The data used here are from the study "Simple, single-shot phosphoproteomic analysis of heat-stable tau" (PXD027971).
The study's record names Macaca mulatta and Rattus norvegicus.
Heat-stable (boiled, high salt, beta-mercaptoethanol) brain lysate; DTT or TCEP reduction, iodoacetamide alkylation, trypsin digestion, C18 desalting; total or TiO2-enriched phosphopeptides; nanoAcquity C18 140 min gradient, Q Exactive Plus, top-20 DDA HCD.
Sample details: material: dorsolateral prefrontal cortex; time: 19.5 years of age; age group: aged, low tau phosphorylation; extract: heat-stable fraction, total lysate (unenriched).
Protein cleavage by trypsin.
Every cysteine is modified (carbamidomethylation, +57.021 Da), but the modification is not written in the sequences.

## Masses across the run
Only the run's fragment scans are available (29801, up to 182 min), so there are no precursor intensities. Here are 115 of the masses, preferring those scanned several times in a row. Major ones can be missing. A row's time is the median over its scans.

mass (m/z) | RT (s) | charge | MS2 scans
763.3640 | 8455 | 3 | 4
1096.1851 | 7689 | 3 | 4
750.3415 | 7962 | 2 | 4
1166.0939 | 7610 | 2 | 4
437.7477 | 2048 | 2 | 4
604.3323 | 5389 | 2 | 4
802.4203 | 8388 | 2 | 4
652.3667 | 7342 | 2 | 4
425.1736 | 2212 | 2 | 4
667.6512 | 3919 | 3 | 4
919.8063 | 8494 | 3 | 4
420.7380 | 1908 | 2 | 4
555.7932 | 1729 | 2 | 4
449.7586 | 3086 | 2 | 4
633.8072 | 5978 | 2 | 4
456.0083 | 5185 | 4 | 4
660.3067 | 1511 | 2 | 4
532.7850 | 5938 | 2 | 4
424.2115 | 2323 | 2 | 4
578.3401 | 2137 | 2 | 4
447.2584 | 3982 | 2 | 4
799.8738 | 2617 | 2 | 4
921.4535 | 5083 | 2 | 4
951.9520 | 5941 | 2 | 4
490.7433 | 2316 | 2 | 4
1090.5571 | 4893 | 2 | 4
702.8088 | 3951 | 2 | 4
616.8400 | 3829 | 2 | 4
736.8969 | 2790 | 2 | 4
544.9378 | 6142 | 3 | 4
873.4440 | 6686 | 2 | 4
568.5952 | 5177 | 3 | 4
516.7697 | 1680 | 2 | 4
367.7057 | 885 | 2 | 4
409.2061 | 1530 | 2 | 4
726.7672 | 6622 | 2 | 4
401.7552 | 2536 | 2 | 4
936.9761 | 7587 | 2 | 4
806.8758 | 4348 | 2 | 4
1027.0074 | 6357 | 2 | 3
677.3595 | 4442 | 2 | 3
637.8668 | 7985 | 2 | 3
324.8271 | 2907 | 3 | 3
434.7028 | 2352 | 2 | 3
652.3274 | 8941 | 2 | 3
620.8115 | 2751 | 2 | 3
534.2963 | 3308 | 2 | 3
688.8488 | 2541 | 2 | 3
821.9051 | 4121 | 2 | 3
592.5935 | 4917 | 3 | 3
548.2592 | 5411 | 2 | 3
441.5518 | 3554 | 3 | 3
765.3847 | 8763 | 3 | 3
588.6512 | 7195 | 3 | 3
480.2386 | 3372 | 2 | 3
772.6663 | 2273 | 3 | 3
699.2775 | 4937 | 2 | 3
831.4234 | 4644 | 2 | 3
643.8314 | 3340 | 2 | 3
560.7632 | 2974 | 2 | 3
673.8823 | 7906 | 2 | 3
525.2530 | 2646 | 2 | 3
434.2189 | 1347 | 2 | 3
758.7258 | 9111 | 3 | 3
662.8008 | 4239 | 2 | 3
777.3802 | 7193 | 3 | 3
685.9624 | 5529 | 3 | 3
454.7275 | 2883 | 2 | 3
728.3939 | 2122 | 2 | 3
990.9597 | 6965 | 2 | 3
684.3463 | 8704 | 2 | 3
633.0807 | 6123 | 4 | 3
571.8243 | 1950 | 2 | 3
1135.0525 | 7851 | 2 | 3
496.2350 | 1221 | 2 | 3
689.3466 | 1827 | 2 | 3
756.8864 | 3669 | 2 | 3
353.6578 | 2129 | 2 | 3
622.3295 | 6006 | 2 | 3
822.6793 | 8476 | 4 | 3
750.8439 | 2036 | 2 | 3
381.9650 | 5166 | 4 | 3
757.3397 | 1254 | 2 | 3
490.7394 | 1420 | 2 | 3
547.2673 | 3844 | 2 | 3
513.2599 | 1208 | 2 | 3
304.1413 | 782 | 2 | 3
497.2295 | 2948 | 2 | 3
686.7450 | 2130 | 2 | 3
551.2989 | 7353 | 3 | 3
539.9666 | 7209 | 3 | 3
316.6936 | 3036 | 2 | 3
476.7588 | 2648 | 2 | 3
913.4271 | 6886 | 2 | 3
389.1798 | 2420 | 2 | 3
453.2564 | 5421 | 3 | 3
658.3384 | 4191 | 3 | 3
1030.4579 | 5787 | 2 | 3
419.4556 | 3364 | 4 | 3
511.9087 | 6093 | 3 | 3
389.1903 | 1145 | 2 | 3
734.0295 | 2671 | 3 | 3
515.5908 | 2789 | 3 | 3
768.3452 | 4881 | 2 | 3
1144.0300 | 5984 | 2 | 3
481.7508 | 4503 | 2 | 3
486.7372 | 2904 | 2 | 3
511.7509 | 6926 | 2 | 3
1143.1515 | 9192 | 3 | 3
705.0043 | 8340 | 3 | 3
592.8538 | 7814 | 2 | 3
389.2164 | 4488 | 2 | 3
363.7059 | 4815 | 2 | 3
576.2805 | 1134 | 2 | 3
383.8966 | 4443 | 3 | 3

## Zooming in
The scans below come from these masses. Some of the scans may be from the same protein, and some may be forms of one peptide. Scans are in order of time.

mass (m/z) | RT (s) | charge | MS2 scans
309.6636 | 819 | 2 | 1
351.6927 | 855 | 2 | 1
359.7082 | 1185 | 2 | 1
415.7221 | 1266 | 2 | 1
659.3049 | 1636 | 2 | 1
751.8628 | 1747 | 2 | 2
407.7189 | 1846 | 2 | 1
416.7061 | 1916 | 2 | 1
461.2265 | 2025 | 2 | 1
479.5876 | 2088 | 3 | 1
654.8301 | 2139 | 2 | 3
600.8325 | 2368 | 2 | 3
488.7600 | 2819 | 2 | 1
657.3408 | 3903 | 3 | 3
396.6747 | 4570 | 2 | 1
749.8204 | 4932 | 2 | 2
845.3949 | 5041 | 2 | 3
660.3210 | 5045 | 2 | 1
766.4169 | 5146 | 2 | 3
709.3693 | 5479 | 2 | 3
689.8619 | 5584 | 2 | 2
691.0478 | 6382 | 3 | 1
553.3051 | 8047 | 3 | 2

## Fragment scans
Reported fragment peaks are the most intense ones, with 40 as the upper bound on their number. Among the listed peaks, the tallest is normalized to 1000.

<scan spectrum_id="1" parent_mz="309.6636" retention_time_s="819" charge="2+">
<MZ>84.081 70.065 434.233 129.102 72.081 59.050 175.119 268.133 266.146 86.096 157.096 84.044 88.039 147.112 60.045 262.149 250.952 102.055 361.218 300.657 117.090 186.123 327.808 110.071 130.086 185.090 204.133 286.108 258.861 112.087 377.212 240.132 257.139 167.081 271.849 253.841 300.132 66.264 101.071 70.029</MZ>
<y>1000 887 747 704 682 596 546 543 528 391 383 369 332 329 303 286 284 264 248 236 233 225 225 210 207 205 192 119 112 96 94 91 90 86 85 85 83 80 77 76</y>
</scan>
Possible peptides: no confident match

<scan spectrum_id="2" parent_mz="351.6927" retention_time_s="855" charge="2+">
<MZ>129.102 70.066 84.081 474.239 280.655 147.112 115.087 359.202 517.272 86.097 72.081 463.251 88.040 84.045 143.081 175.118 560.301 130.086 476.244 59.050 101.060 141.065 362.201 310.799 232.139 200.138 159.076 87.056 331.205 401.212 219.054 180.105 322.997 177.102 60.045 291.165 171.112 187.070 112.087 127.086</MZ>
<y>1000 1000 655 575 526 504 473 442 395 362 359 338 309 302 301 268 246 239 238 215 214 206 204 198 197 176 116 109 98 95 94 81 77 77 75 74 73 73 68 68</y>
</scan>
Possible peptides: {"AAPTASGK": "very strong, 98%"}
From: G protein regulated inducer of neurite outgrowth 1 (GPRIN1, F6Z5B6)
Fragment ions: 129.102 = y(1)-H2O+; 70.066 = immonium P; 84.081 = immonium K-NH3; 280.655 = y(6)++; 147.112 = y(1)+; 115.087 = a(2)+; 463.251 = y(5)+; 143.081 = b(2)+; 560.301 = y(6)+; 130.086 = y(1)-NH3+; 362.201 = y(4)+; 60.045 = immonium S; 291.165 = y(3)+

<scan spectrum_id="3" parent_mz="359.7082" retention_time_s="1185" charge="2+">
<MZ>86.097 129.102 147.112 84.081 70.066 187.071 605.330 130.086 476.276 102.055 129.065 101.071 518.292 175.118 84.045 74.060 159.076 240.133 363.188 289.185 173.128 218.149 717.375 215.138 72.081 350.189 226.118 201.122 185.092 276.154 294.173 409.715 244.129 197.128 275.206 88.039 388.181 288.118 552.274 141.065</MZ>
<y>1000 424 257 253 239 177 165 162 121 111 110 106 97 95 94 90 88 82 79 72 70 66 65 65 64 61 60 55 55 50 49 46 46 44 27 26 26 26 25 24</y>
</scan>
Possible peptides: {"LSTQAAK": "very strong, 99%"}
From: LysM and putative peptidoglycan-binding domain-containing protein 2 (LYSMD2, H9FSH5)
Fragment ions: 86.097 = immonium L/I; 129.102 = y(1)-H2O+; 147.112 = y(1)+; 84.081 = immonium K-NH3; 130.086 = y(1)-NH3+; 101.071 = immonium Q; 518.292 = y(5)+; 84.045 = immonium Q-NH3; 74.060 = immonium T; 289.185 = y(3)+; 173.128 = a(2)+; 218.149 = y(2)+; 201.122 = b(2)+; 388.181 = int STQA

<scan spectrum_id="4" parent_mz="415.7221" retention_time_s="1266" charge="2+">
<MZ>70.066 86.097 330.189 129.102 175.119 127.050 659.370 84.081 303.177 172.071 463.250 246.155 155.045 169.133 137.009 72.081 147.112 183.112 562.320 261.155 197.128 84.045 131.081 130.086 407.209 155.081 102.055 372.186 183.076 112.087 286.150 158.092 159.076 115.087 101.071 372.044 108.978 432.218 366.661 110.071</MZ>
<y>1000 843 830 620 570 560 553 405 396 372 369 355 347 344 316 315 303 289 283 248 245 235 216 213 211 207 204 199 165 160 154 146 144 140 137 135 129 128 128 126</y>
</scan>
Possible peptides: {"GNPVNTTK": "very strong, 98%"}
From: G protein regulated inducer of neurite outgrowth 1 (GPRIN1, F6Z5B6)
Fragment ions: 70.066 = immonium P; 330.189 = y(6)++; 129.102 = y(1)-H2O+; 659.370 = y(6)+; 84.081 = immonium K-NH3; 172.071 = b(2)+; 463.250 = y(4)+; 155.045 = b(2)-NH3+; 72.081 = immonium V; 147.112 = y(1)+; 562.320 = y(5)+; 130.086 = y(1)-NH3+; 407.209 = precursor-NH3++

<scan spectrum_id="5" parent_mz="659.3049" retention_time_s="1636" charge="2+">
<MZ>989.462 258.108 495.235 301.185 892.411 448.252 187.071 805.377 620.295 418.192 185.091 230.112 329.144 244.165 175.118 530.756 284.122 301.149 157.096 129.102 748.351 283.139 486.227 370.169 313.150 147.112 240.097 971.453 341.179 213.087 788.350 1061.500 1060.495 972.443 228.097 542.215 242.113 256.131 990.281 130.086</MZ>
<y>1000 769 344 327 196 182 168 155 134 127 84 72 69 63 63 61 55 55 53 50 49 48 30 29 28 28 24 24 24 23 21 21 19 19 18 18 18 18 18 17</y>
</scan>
Possible peptides: {"ADAAPSGQGDSVSR": "very strong, 99%"}
From: G protein regulated inducer of neurite outgrowth 1 (GPRIN1, F6Z5B6)
Fragment ions: 989.462 = y(10)+; 258.108 = b(3)+; 495.235 = y(10)++; 892.411 = y(9)+; 448.252 = y(4)+; 187.071 = b(2)+; 805.377 = y(8)+; 620.295 = y(6)+; 185.091 = int PS; 230.112 = a(3)+; 329.144 = b(4)+; 175.118 = y(1)+; 530.756 = y(11)++; 301.149 = a(4)+; 157.096 = int PS-CO; 748.351 = y(7)+; 486.227 = y(10)-H2O++; 370.169 = int PSGQ; 313.150 = int APSG; 240.097 = b(3)-H2O+; 971.453 = y(10)-H2O+; 788.350 = y(8)-NH3+; 1061.500 = y(11)+ 13C; 1060.495 = y(11)+; 972.443 = y(10)-NH3+; 542.215 = int PSGQGD; 242.113 = int PSG

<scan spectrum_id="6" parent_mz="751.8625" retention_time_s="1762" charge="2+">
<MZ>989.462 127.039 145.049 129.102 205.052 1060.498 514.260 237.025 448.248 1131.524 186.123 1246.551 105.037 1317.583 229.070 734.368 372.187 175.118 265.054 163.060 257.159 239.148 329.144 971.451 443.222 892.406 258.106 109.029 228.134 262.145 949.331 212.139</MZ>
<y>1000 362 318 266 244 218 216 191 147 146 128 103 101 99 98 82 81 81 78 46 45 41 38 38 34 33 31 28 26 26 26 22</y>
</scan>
Against scan 5, this peptide measures about 185.12 Da heavier. Shared peaks include scan 5's y(1)+, y(4)+, y(9)+, y(10)+ and y(11)+. Moved by the same mass: that scan's b(2)+ to 372.187 (b(4)+ here), b(3)+ to 443.222 (b(5)+ here), b(4)+ to 514.260 (b(6)+ here).
Possible peptides: {"GKADAAPSGQGDSVSR": "very strong, 99%"}
From: G protein regulated inducer of neurite outgrowth 1 (GPRIN1, F6Z5B6)
Fragment ions: 989.462 = y(10)+; 1060.498 = y(11)+; 514.260 = b(6)+; 448.248 = y(4)+; 1131.524 = y(12)+; 186.123 = b(2)+; 1246.551 = y(13)+; 1317.583 = y(14)+; 372.187 = b(4)+; 175.118 = y(1)+; 257.159 = b(3)+; 239.148 = b(3)-H2O+; 329.144 = int ADAA; 971.451 = y(10)-H2O+; 443.222 = b(5)+; 892.406 = y(9)+; 258.106 = int ADA

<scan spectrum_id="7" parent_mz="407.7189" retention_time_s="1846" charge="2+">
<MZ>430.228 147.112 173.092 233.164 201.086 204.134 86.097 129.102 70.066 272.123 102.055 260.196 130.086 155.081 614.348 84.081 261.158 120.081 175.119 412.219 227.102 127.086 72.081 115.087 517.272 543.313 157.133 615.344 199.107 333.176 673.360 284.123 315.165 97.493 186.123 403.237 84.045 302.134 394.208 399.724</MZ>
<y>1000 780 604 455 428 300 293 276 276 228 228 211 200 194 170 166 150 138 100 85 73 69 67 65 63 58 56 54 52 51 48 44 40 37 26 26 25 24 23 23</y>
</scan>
Possible peptides: {"AEAIPEGK": "very strong, 99%"}
From: G protein regulated inducer of neurite outgrowth 1 (GPRIN1, F6Z5B6)
Fragment ions: 430.228 = y(4)+; 147.112 = y(1)+; 173.092 = a(2)+; 201.086 = b(2)+; 204.134 = y(2)+; 86.097 = immonium L/I; 129.102 = y(1)-H2O+; 70.066 = immonium P; 272.123 = b(3)+; 102.055 = immonium E; 130.086 = y(1)-NH3+; 614.348 = y(6)+; 84.081 = immonium K-NH3; 412.219 = y(4)-H2O+; 227.102 = int PE; 543.313 = y(5)+; 199.107 = int PE-CO; 333.176 = y(3)+; 284.123 = int PEG; 315.165 = y(3)-H2O+; 186.123 = y(2)-H2O+; 84.045 = immonium E-H2O

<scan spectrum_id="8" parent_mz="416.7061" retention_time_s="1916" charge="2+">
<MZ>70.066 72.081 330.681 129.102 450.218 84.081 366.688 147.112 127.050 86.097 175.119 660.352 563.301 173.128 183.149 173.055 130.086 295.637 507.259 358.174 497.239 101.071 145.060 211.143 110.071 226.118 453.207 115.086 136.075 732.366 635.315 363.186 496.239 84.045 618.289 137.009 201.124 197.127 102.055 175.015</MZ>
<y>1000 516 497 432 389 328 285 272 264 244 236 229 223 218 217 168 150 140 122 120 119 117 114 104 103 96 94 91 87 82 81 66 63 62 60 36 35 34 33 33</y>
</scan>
Possible peptides: {"GDPLSSEK": "very strong, 99%"}
From: G protein regulated inducer of neurite outgrowth 1 (GPRIN1, F6Z5B6)
Fragment ions: 70.066 = immonium P; 330.681 = y(6)++; 129.102 = y(1)-H2O+; 450.218 = y(4)+; 84.081 = immonium K-NH3; 147.112 = y(1)+; 86.097 = immonium L/I; 660.352 = y(6)+; 563.301 = y(5)+; 173.128 = int LS-CO; 183.149 = int PL-CO; 173.055 = b(2)+; 130.086 = y(1)-NH3+; 145.060 = a(2)+; 211.143 = int PL; 363.186 = y(3)+; 84.045 = immonium E-H2O; 201.124 = int LS; 102.055 = immonium E

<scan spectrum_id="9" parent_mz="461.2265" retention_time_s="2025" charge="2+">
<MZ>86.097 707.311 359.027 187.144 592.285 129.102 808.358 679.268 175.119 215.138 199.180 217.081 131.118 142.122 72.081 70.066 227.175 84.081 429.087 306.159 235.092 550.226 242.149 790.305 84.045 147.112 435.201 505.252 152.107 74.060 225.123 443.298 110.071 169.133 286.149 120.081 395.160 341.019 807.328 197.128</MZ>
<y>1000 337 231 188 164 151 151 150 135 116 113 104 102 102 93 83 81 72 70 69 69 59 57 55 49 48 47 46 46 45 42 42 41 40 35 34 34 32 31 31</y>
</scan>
Possible peptides: unassigned

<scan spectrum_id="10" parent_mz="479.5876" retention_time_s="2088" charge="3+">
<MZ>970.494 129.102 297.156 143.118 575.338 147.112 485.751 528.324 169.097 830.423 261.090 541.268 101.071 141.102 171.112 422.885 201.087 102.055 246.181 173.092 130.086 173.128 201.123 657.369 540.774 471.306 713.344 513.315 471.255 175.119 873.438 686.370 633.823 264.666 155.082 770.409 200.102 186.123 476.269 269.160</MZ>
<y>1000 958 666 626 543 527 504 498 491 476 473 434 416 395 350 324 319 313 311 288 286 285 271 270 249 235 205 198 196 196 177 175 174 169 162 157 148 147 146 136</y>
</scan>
Possible peptides: {"VAPAQPSEEGPARK": "very strong, 99%"}
From: Eukaryotic translation initiation factor 4B (EIF4B, I0FPS4)
Fragment ions: 970.494 = y(9)+; 129.102 = y(1)-H2O+; 297.156 = int PAQ; 143.118 = a(2)+; 147.112 = y(1)+; 485.751 = y(9)++; 528.324 = y(5)+; 541.268 = y(10)-NH3++; 101.071 = immonium Q; 171.112 = b(2)+; 422.885 = y(12)+++; 102.055 = immonium E; 130.086 = y(1)-NH3+; 657.369 = y(6)+; 540.774 = y(10)-H2O++; 471.306 = y(4)+; 873.438 = y(8)+; 633.823 = y(12)++; 264.666 = y(5)++

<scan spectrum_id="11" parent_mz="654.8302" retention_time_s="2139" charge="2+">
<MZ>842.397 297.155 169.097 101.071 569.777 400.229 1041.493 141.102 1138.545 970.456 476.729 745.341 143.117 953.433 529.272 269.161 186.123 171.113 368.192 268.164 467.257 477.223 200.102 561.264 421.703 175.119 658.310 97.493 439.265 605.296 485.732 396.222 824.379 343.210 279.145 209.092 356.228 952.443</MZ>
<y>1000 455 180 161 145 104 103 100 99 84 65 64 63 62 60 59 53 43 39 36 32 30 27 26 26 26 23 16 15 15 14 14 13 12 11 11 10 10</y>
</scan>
Against scan 10, this peptide measures about 128.10 Da lighter. Shared peaks include scan 10's b(2)+. Shifted by that mass: scan 10's y(4)+ to 343.210 (y(3)+ here), y(5)+ to 400.229 (y(4)+ here), y(6)+ to 529.272 (y(5)+ here), y(8)+ to 745.341 (y(7)+ here), y(9)+ to 842.397 (y(8)+ here).
Possible peptides: {"VAPAQPSEEGPAR": "very strong, 99%"}
From: Eukaryotic translation initiation factor 4B (EIF4B, I0FPS4)
Fragment ions: 842.397 = y(8)+; 297.155 = int PAQ; 169.097 = int AP; 101.071 = immonium Q; 569.777 = y(11)++; 400.229 = y(4)+; 1041.493 = y(10)+; 141.102 = int AP-CO; 1138.545 = y(11)+; 970.456 = y(9)+; 476.729 = y(9)-H2O++; 745.341 = y(7)+; 143.117 = a(2)+; 953.433 = y(9)-NH3+; 529.272 = y(5)+; 171.113 = b(2)+; 368.192 = int APAQ; 268.164 = b(3)+; 467.257 = b(5)+; 477.223 = y(9)-NH3++; 200.102 = int AQ; 561.264 = y(11)-NH3++; 421.703 = y(8)++; 175.119 = y(1)+; 658.310 = y(6)+; 439.265 = a(5)+; 605.296 = y(12)++; 485.732 = y(9)++; 343.210 = y(3)+; 952.443 = y(9)-H2O+

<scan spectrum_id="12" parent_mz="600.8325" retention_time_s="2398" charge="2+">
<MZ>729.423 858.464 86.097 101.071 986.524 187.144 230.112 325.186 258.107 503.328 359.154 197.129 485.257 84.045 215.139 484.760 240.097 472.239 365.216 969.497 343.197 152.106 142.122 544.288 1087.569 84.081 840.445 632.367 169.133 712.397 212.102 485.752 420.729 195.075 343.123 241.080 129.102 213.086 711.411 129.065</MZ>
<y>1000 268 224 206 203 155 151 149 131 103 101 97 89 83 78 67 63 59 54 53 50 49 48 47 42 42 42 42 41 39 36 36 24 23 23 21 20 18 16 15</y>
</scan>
Possible peptides: {"LTQEPESIRK": "very strong, 99%"}
From: Clathrin light chain (CLTB, H9FPR6)
Fragment ions: 729.423 = y(6)+; 858.464 = y(7)+; 86.097 = immonium L/I; 101.071 = immonium Q; 986.524 = y(8)+; 187.144 = a(2)+; 230.112 = int TQ; 325.186 = b(3)-H2O+; 258.107 = int QE; 503.328 = y(4)+; 359.154 = int TQE; 197.129 = b(2)-H2O+; 485.257 = y(8)-NH3++; 84.045 = immonium E-H2O; 215.139 = b(2)+; 484.760 = y(8)-H2O++; 240.097 = int QE-H2O; 472.239 = b(4)+; 365.216 = y(6)++; 969.497 = y(8)-NH3+; 343.197 = b(3)+; 544.288 = y(9)++; 1087.569 = y(9)+; 84.081 = immonium K-NH3; 632.367 = y(5)+; 712.397 = y(6)-NH3+; 212.102 = int TQ-H2O; 420.729 = y(7)-H2O++; 129.102 = y(1)-H2O+; 711.411 = y(6)-H2O+

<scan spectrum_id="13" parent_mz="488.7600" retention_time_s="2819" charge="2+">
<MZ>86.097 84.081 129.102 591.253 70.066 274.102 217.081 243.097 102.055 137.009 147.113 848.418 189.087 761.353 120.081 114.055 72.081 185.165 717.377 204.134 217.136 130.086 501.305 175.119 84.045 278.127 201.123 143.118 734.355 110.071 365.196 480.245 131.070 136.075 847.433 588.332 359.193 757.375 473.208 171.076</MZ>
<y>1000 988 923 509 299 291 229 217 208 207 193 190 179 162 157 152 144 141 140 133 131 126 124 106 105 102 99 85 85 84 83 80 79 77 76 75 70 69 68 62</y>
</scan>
Possible peptides: {"KMESPSLGK": "very strong, 99%"}
From: G protein regulated inducer of neurite outgrowth 1 (GPRIN1, F6Z5B6)
Fragment ions: 86.097 = immonium L/I; 84.081 = immonium K-NH3; 129.102 = y(1)-H2O+; 70.066 = immonium P; 102.055 = immonium E; 147.113 = y(1)+; 848.418 = y(8)+; 717.377 = y(7)+; 204.134 = y(2)+; 130.086 = y(1)-NH3+; 501.305 = y(5)+; 84.045 = immonium E-H2O; 480.245 = precursor-NH3++; 588.332 = y(6)+; 359.193 = y(7)++

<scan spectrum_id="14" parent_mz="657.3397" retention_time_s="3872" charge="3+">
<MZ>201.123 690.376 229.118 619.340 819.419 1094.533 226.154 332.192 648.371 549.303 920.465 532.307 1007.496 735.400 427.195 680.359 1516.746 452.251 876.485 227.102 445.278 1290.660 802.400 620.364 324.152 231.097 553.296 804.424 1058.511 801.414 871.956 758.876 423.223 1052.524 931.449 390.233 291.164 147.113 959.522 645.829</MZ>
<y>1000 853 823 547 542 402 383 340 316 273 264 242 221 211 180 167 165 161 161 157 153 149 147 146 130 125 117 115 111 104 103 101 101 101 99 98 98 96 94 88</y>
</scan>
Possible peptides: {"VEPKPEPVSSTEASSLGQK": "very strong, 99%"}
From: G protein regulated inducer of neurite outgrowth 1 (GPRIN1, F6Z5B6)
Fragment ions: 201.123 = a(2)+; 690.376 = y(7)+; 229.118 = b(2)+; 619.340 = y(6)+; 819.419 = y(8)+; 1094.533 = y(11)+; 226.154 = int PK; 332.192 = y(3)+; 648.371 = int PKPEPV; 549.303 = int PKPEP; 920.465 = y(9)+; 532.307 = y(5)+; 1007.496 = y(10)+; 680.359 = b(6)+; 1516.746 = y(15)+; 452.251 = int EPKP; 876.485 = b(8)+; 227.102 = int EP; 445.278 = y(4)+; 1290.660 = y(13)+; 802.400 = y(8)-NH3+; 324.152 = int PEP; 231.097 = int TE; 801.414 = y(8)-H2O+; 758.876 = y(15)++; 423.223 = int PEPV; 147.113 = y(1)+; 645.829 = y(13)++

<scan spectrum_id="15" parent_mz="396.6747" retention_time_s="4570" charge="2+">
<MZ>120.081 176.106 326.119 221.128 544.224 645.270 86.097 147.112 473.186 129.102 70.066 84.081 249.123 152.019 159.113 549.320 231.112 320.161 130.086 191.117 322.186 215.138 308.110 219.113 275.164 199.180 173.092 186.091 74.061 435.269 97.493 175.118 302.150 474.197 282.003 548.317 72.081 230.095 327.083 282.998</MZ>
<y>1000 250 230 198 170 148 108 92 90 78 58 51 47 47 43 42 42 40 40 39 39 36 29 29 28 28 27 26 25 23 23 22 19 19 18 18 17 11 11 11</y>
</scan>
Possible peptides: not identified

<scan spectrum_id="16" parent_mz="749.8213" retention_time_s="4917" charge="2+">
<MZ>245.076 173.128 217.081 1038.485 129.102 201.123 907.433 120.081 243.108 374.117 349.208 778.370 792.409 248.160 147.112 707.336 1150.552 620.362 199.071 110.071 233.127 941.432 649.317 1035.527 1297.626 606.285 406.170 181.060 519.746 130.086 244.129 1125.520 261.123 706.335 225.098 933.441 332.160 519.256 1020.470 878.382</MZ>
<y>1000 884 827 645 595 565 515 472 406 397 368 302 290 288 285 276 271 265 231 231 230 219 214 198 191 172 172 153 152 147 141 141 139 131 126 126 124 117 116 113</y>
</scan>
Possible peptides: {"DEESPYATSLYHS": "very strong, 99%"}
From: LysM and putative peptidoglycan-binding domain-containing protein 2 (LYSMD2, H9FSH5)
Fragment ions: 245.076 = b(2)+; 173.128 = int SL-CO; 217.081 = a(2)+; 1038.485 = y(9)+; 201.123 = int SL; 243.108 = y(2)+; 374.117 = b(3)+; 778.370 = y(7)+; 707.336 = y(6)+; 110.071 = immonium H; 233.127 = int PY-CO; 941.432 = y(8)+; 606.285 = y(5)+; 406.170 = y(3)+; 519.746 = y(9)++; 1125.520 = y(10)+; 261.123 = int PY; 225.098 = y(2)-H2O+; 332.160 = int PYA; 519.256 = y(4)+; 1020.470 = y(9)-H2O+

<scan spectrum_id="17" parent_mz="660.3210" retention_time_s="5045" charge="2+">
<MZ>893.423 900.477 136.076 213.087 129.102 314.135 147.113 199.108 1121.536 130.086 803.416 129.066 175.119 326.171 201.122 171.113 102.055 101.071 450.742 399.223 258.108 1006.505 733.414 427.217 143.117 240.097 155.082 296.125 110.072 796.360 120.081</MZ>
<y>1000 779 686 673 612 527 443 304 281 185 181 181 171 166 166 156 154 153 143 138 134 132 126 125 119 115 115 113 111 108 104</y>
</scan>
Possible peptides: {"TPDLPEEEYVK": "very strong, 99%"}
From: Telomeric repeat-binding factor 2-interacting protein 1 (TERF2IP, H9FW07)
Fragment ions: 893.423 = y(7)+; 136.076 = immonium Y; 213.087 = int PD; 129.102 = y(1)-H2O+; 314.135 = b(3)+; 147.113 = y(1)+; 199.108 = b(2)+; 1121.536 = y(9)+; 130.086 = y(1)-NH3+; 326.171 = int PDL; 171.113 = a(2)+; 102.055 = immonium E; 399.223 = a(4)+; 1006.505 = y(8)+; 427.217 = b(4)+; 296.125 = b(3)-H2O+; 796.360 = y(6)+

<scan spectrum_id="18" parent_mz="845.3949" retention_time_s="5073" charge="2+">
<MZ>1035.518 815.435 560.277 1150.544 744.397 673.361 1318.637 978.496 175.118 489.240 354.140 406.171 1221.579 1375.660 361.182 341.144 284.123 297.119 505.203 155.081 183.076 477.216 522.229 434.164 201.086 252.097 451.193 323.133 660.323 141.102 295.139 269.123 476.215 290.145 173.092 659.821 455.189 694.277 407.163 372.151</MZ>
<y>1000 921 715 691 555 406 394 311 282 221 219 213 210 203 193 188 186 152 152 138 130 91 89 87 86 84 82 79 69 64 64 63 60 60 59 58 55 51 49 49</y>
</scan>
Possible peptides: {"EANGPADGYAAIAQADR": "very strong, 99%"}
From: Clathrin light chain (CLTB, H9FPR6)
Fragment ions: 1035.518 = y(10)+; 815.435 = y(8)+; 560.277 = y(5)+; 1150.544 = y(11)+; 744.397 = y(7)+; 673.361 = y(6)+; 1318.637 = y(13)+; 978.496 = y(9)+; 175.118 = y(1)+; 489.240 = y(4)+; 354.140 = b(4)-H2O+; 1221.579 = y(12)+; 1375.660 = y(14)+; 361.182 = y(3)+; 341.144 = int GPAD; 284.123 = int PAD; 297.119 = b(3)-H2O+; 155.081 = int GP; 183.076 = b(2)-H2O+; 522.229 = b(6)-H2O+; 201.086 = b(2)+; 451.193 = b(5)-H2O+; 660.323 = y(13)++ 13C; 269.123 = int NGP; 290.145 = y(2)+; 173.092 = a(2)+; 659.821 = y(13)++; 694.277 = b(8)-H2O+; 372.151 = b(4)+

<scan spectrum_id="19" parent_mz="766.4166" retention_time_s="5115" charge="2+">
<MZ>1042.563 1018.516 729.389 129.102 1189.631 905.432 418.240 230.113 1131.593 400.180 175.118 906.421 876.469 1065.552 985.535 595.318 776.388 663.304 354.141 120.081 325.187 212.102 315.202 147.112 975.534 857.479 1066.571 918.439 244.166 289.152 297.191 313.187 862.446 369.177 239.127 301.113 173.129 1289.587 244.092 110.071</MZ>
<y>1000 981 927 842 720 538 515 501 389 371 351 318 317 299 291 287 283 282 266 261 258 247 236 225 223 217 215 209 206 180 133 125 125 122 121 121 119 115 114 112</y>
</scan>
Possible peptides: {"AASIFGGAKPVDTAAR": "very strong, 99%"}
From: Eukaryotic translation initiation factor 4B (EIF4B, I0FPS4)
Fragment ions: 1042.563 = y(11)+; 729.389 = y(7)+; 1189.631 = y(12)+; 418.240 = y(4)+; 230.113 = b(3)+; 175.118 = y(1)+; 985.535 = y(10)+; 595.318 = y(12)++; 120.081 = immonium F; 325.187 = b(4)-H2O+; 212.102 = b(3)-H2O+; 857.479 = y(8)+; 297.191 = int AKP

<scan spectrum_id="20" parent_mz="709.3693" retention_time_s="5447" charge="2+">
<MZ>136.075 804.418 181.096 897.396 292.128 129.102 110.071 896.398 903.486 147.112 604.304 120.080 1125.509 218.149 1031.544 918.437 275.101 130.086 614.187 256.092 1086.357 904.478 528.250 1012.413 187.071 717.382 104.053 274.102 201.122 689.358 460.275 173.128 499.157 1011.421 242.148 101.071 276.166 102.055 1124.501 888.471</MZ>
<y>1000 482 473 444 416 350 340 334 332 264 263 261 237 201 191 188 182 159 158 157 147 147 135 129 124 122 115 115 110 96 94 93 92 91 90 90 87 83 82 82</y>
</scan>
Possible peptides: {"DASLQVSLGAAETR": "very strong, 99%"}
From: G protein regulated inducer of neurite outgrowth 1 (GPRIN1, F6Z5B6)
Fragment ions: 804.418 = y(8)+; 903.486 = y(9)+; 604.304 = y(6)+; 1031.544 = y(10)+; 256.092 = b(3)-H2O+; 187.071 = b(2)+; 717.382 = y(7)+; 274.102 = b(3)+; 242.148 = int LGA; 101.071 = immonium Q; 276.166 = y(2)+; 102.055 = immonium E

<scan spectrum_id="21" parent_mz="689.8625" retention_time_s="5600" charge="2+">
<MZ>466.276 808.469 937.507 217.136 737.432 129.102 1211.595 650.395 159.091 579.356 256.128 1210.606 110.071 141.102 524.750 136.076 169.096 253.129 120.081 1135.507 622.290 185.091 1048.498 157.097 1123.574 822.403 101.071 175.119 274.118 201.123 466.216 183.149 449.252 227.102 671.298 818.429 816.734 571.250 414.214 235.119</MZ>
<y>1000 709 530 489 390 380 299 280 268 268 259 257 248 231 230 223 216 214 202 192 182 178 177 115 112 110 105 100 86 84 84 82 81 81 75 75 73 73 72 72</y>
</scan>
Possible peptides: {"APSWEASALPPPR": "very strong, 99%"}
From: G protein regulated inducer of neurite outgrowth 1 (GPRIN1, F6Z5B6)
Fragment ions: 466.276 = y(4)+; 808.469 = y(8)+; 937.507 = y(9)+; 737.432 = y(7)+; 650.395 = y(6)+; 159.091 = immonium W; 579.356 = y(5)+; 256.128 = b(3)+; 1210.606 = y(11)+; 141.102 = a(2)+; 169.096 = b(2)+; 185.091 = int PS; 157.097 = int PS-CO; 1123.574 = y(10)+; 175.119 = y(1)+; 274.118 = int SW; 449.252 = y(4)-NH3+; 571.250 = b(5)+

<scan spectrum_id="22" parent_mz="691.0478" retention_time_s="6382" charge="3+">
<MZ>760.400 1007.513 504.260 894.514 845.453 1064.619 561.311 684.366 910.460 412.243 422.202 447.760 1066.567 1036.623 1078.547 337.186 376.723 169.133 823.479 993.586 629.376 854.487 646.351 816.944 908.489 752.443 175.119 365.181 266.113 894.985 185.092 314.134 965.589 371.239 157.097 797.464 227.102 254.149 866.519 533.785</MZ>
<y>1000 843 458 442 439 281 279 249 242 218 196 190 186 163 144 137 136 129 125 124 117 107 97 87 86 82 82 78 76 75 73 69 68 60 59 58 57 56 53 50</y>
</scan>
Possible peptides: {"VRPGSALAAAVAPPEPSEPVR": "very strong, 99%"}
From: G protein regulated inducer of neurite outgrowth 1 (GPRIN1, F6Z5B6)
Fragment ions: 1007.513 = y(9)+; 504.260 = y(9)++; 894.514 = b(10)+; 1064.619 = b(12)+; 684.366 = y(6)+; 910.460 = y(8)+; 412.243 = b(9)++; 447.760 = b(10)++; 1036.623 = a(12)+; 1078.547 = y(10)+; 376.723 = b(8)++; 823.479 = b(9)+; 993.586 = b(11)+; 908.489 = y(19)++; 752.443 = b(8)+; 175.119 = y(1)+; 185.092 = int PS; 314.134 = int EPS; 965.589 = a(11)+; 371.239 = y(3)+; 157.097 = int PS-CO; 227.102 = int PE; 866.519 = a(10)+

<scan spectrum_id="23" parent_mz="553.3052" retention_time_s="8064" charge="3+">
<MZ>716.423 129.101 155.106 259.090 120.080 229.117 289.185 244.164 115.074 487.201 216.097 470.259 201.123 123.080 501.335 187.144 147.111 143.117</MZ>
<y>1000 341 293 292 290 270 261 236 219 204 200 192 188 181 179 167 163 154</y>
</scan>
Possible peptides: {"VEEEIQTLSQVLAAK": "strong, 90%"}
From: Tumor protein D52 (TPD52, A0A5F7ZU92)
Fragment ions: 716.423 = y(7)+; 129.101 = y(1)-H2O+; 259.090 = int EE; 229.117 = b(2)+; 289.185 = y(3)+; 487.201 = b(4)+; 216.097 = int SQ; 201.123 = a(2)+; 501.335 = y(5)+; 147.111 = y(1)+

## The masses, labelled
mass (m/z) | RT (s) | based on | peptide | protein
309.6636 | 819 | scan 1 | unlabelled | -
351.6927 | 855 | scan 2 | AAPTASGK | GPRIN1
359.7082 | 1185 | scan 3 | LSTQAAK | LYSMD2
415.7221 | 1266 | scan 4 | GNPVNTTK | GPRIN1
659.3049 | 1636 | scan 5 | ADAAPSGQGDSVSR | GPRIN1
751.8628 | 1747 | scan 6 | GKADAAPSGQGDSVSR | GPRIN1
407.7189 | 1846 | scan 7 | AEAIPEGK | GPRIN1
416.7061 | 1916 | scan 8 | GDPLSSEK | GPRIN1
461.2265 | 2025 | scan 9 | unlabelled | -
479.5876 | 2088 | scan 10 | VAPAQPSEEGPARK | EIF4B
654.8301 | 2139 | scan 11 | VAPAQPSEEGPAR | EIF4B
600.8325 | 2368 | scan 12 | LTQEPESIRK | CLTB
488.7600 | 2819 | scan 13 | KMESPSLGK | GPRIN1
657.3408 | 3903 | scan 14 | VEPKPEPVSSTEASSLGQK | GPRIN1
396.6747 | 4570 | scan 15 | unlabelled | -
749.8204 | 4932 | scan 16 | DEESPYATSLYHS | LYSMD2
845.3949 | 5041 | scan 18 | EANGPADGYAAIAQADR | CLTB
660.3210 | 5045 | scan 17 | TPDLPEEEYVK | TERF2IP
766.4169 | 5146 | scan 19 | AASIFGGAKPVDTAAR | EIF4B
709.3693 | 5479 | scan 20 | DASLQVSLGAAETR | GPRIN1
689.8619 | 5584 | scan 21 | APSWEASALPPPR | GPRIN1
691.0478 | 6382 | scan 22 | VRPGSALAAAVAPPEPSEPVR | GPRIN1
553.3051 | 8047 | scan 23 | VEEEIQTLSQVLAAK | TPD52

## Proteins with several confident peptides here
- Scans 2, 4, 5, 6, 7, 8, 13, 14, 20, 21 and 22: 11 peptides of G protein regulated inducer of neurite outgrowth 1 (GPRIN1, F6Z5B6). These scans cover residues 467-474, 483-490, 505-520, 546-553, 562-569, 651-659, 698-716, 747-759, 810-823 and 845-865 of its 962 residues.
- Scans 3 and 16: 2 peptides of LysM and putative peptidoglycan-binding domain-containing protein 2 (LYSMD2, H9FSH5). These scans cover residues 189-195 and 203-215 of its 215 residues.
- Scans 10, 11 and 19: 3 peptides of Eukaryotic translation initiation factor 4B (EIF4B, I0FPS4). These scans cover residues 353-368 and 513-526 of its 612 residues.
- Scans 12 and 18: 2 peptides of Clathrin light chain (CLTB, H9FPR6). These scans cover residues 79-105 of its 229 residues.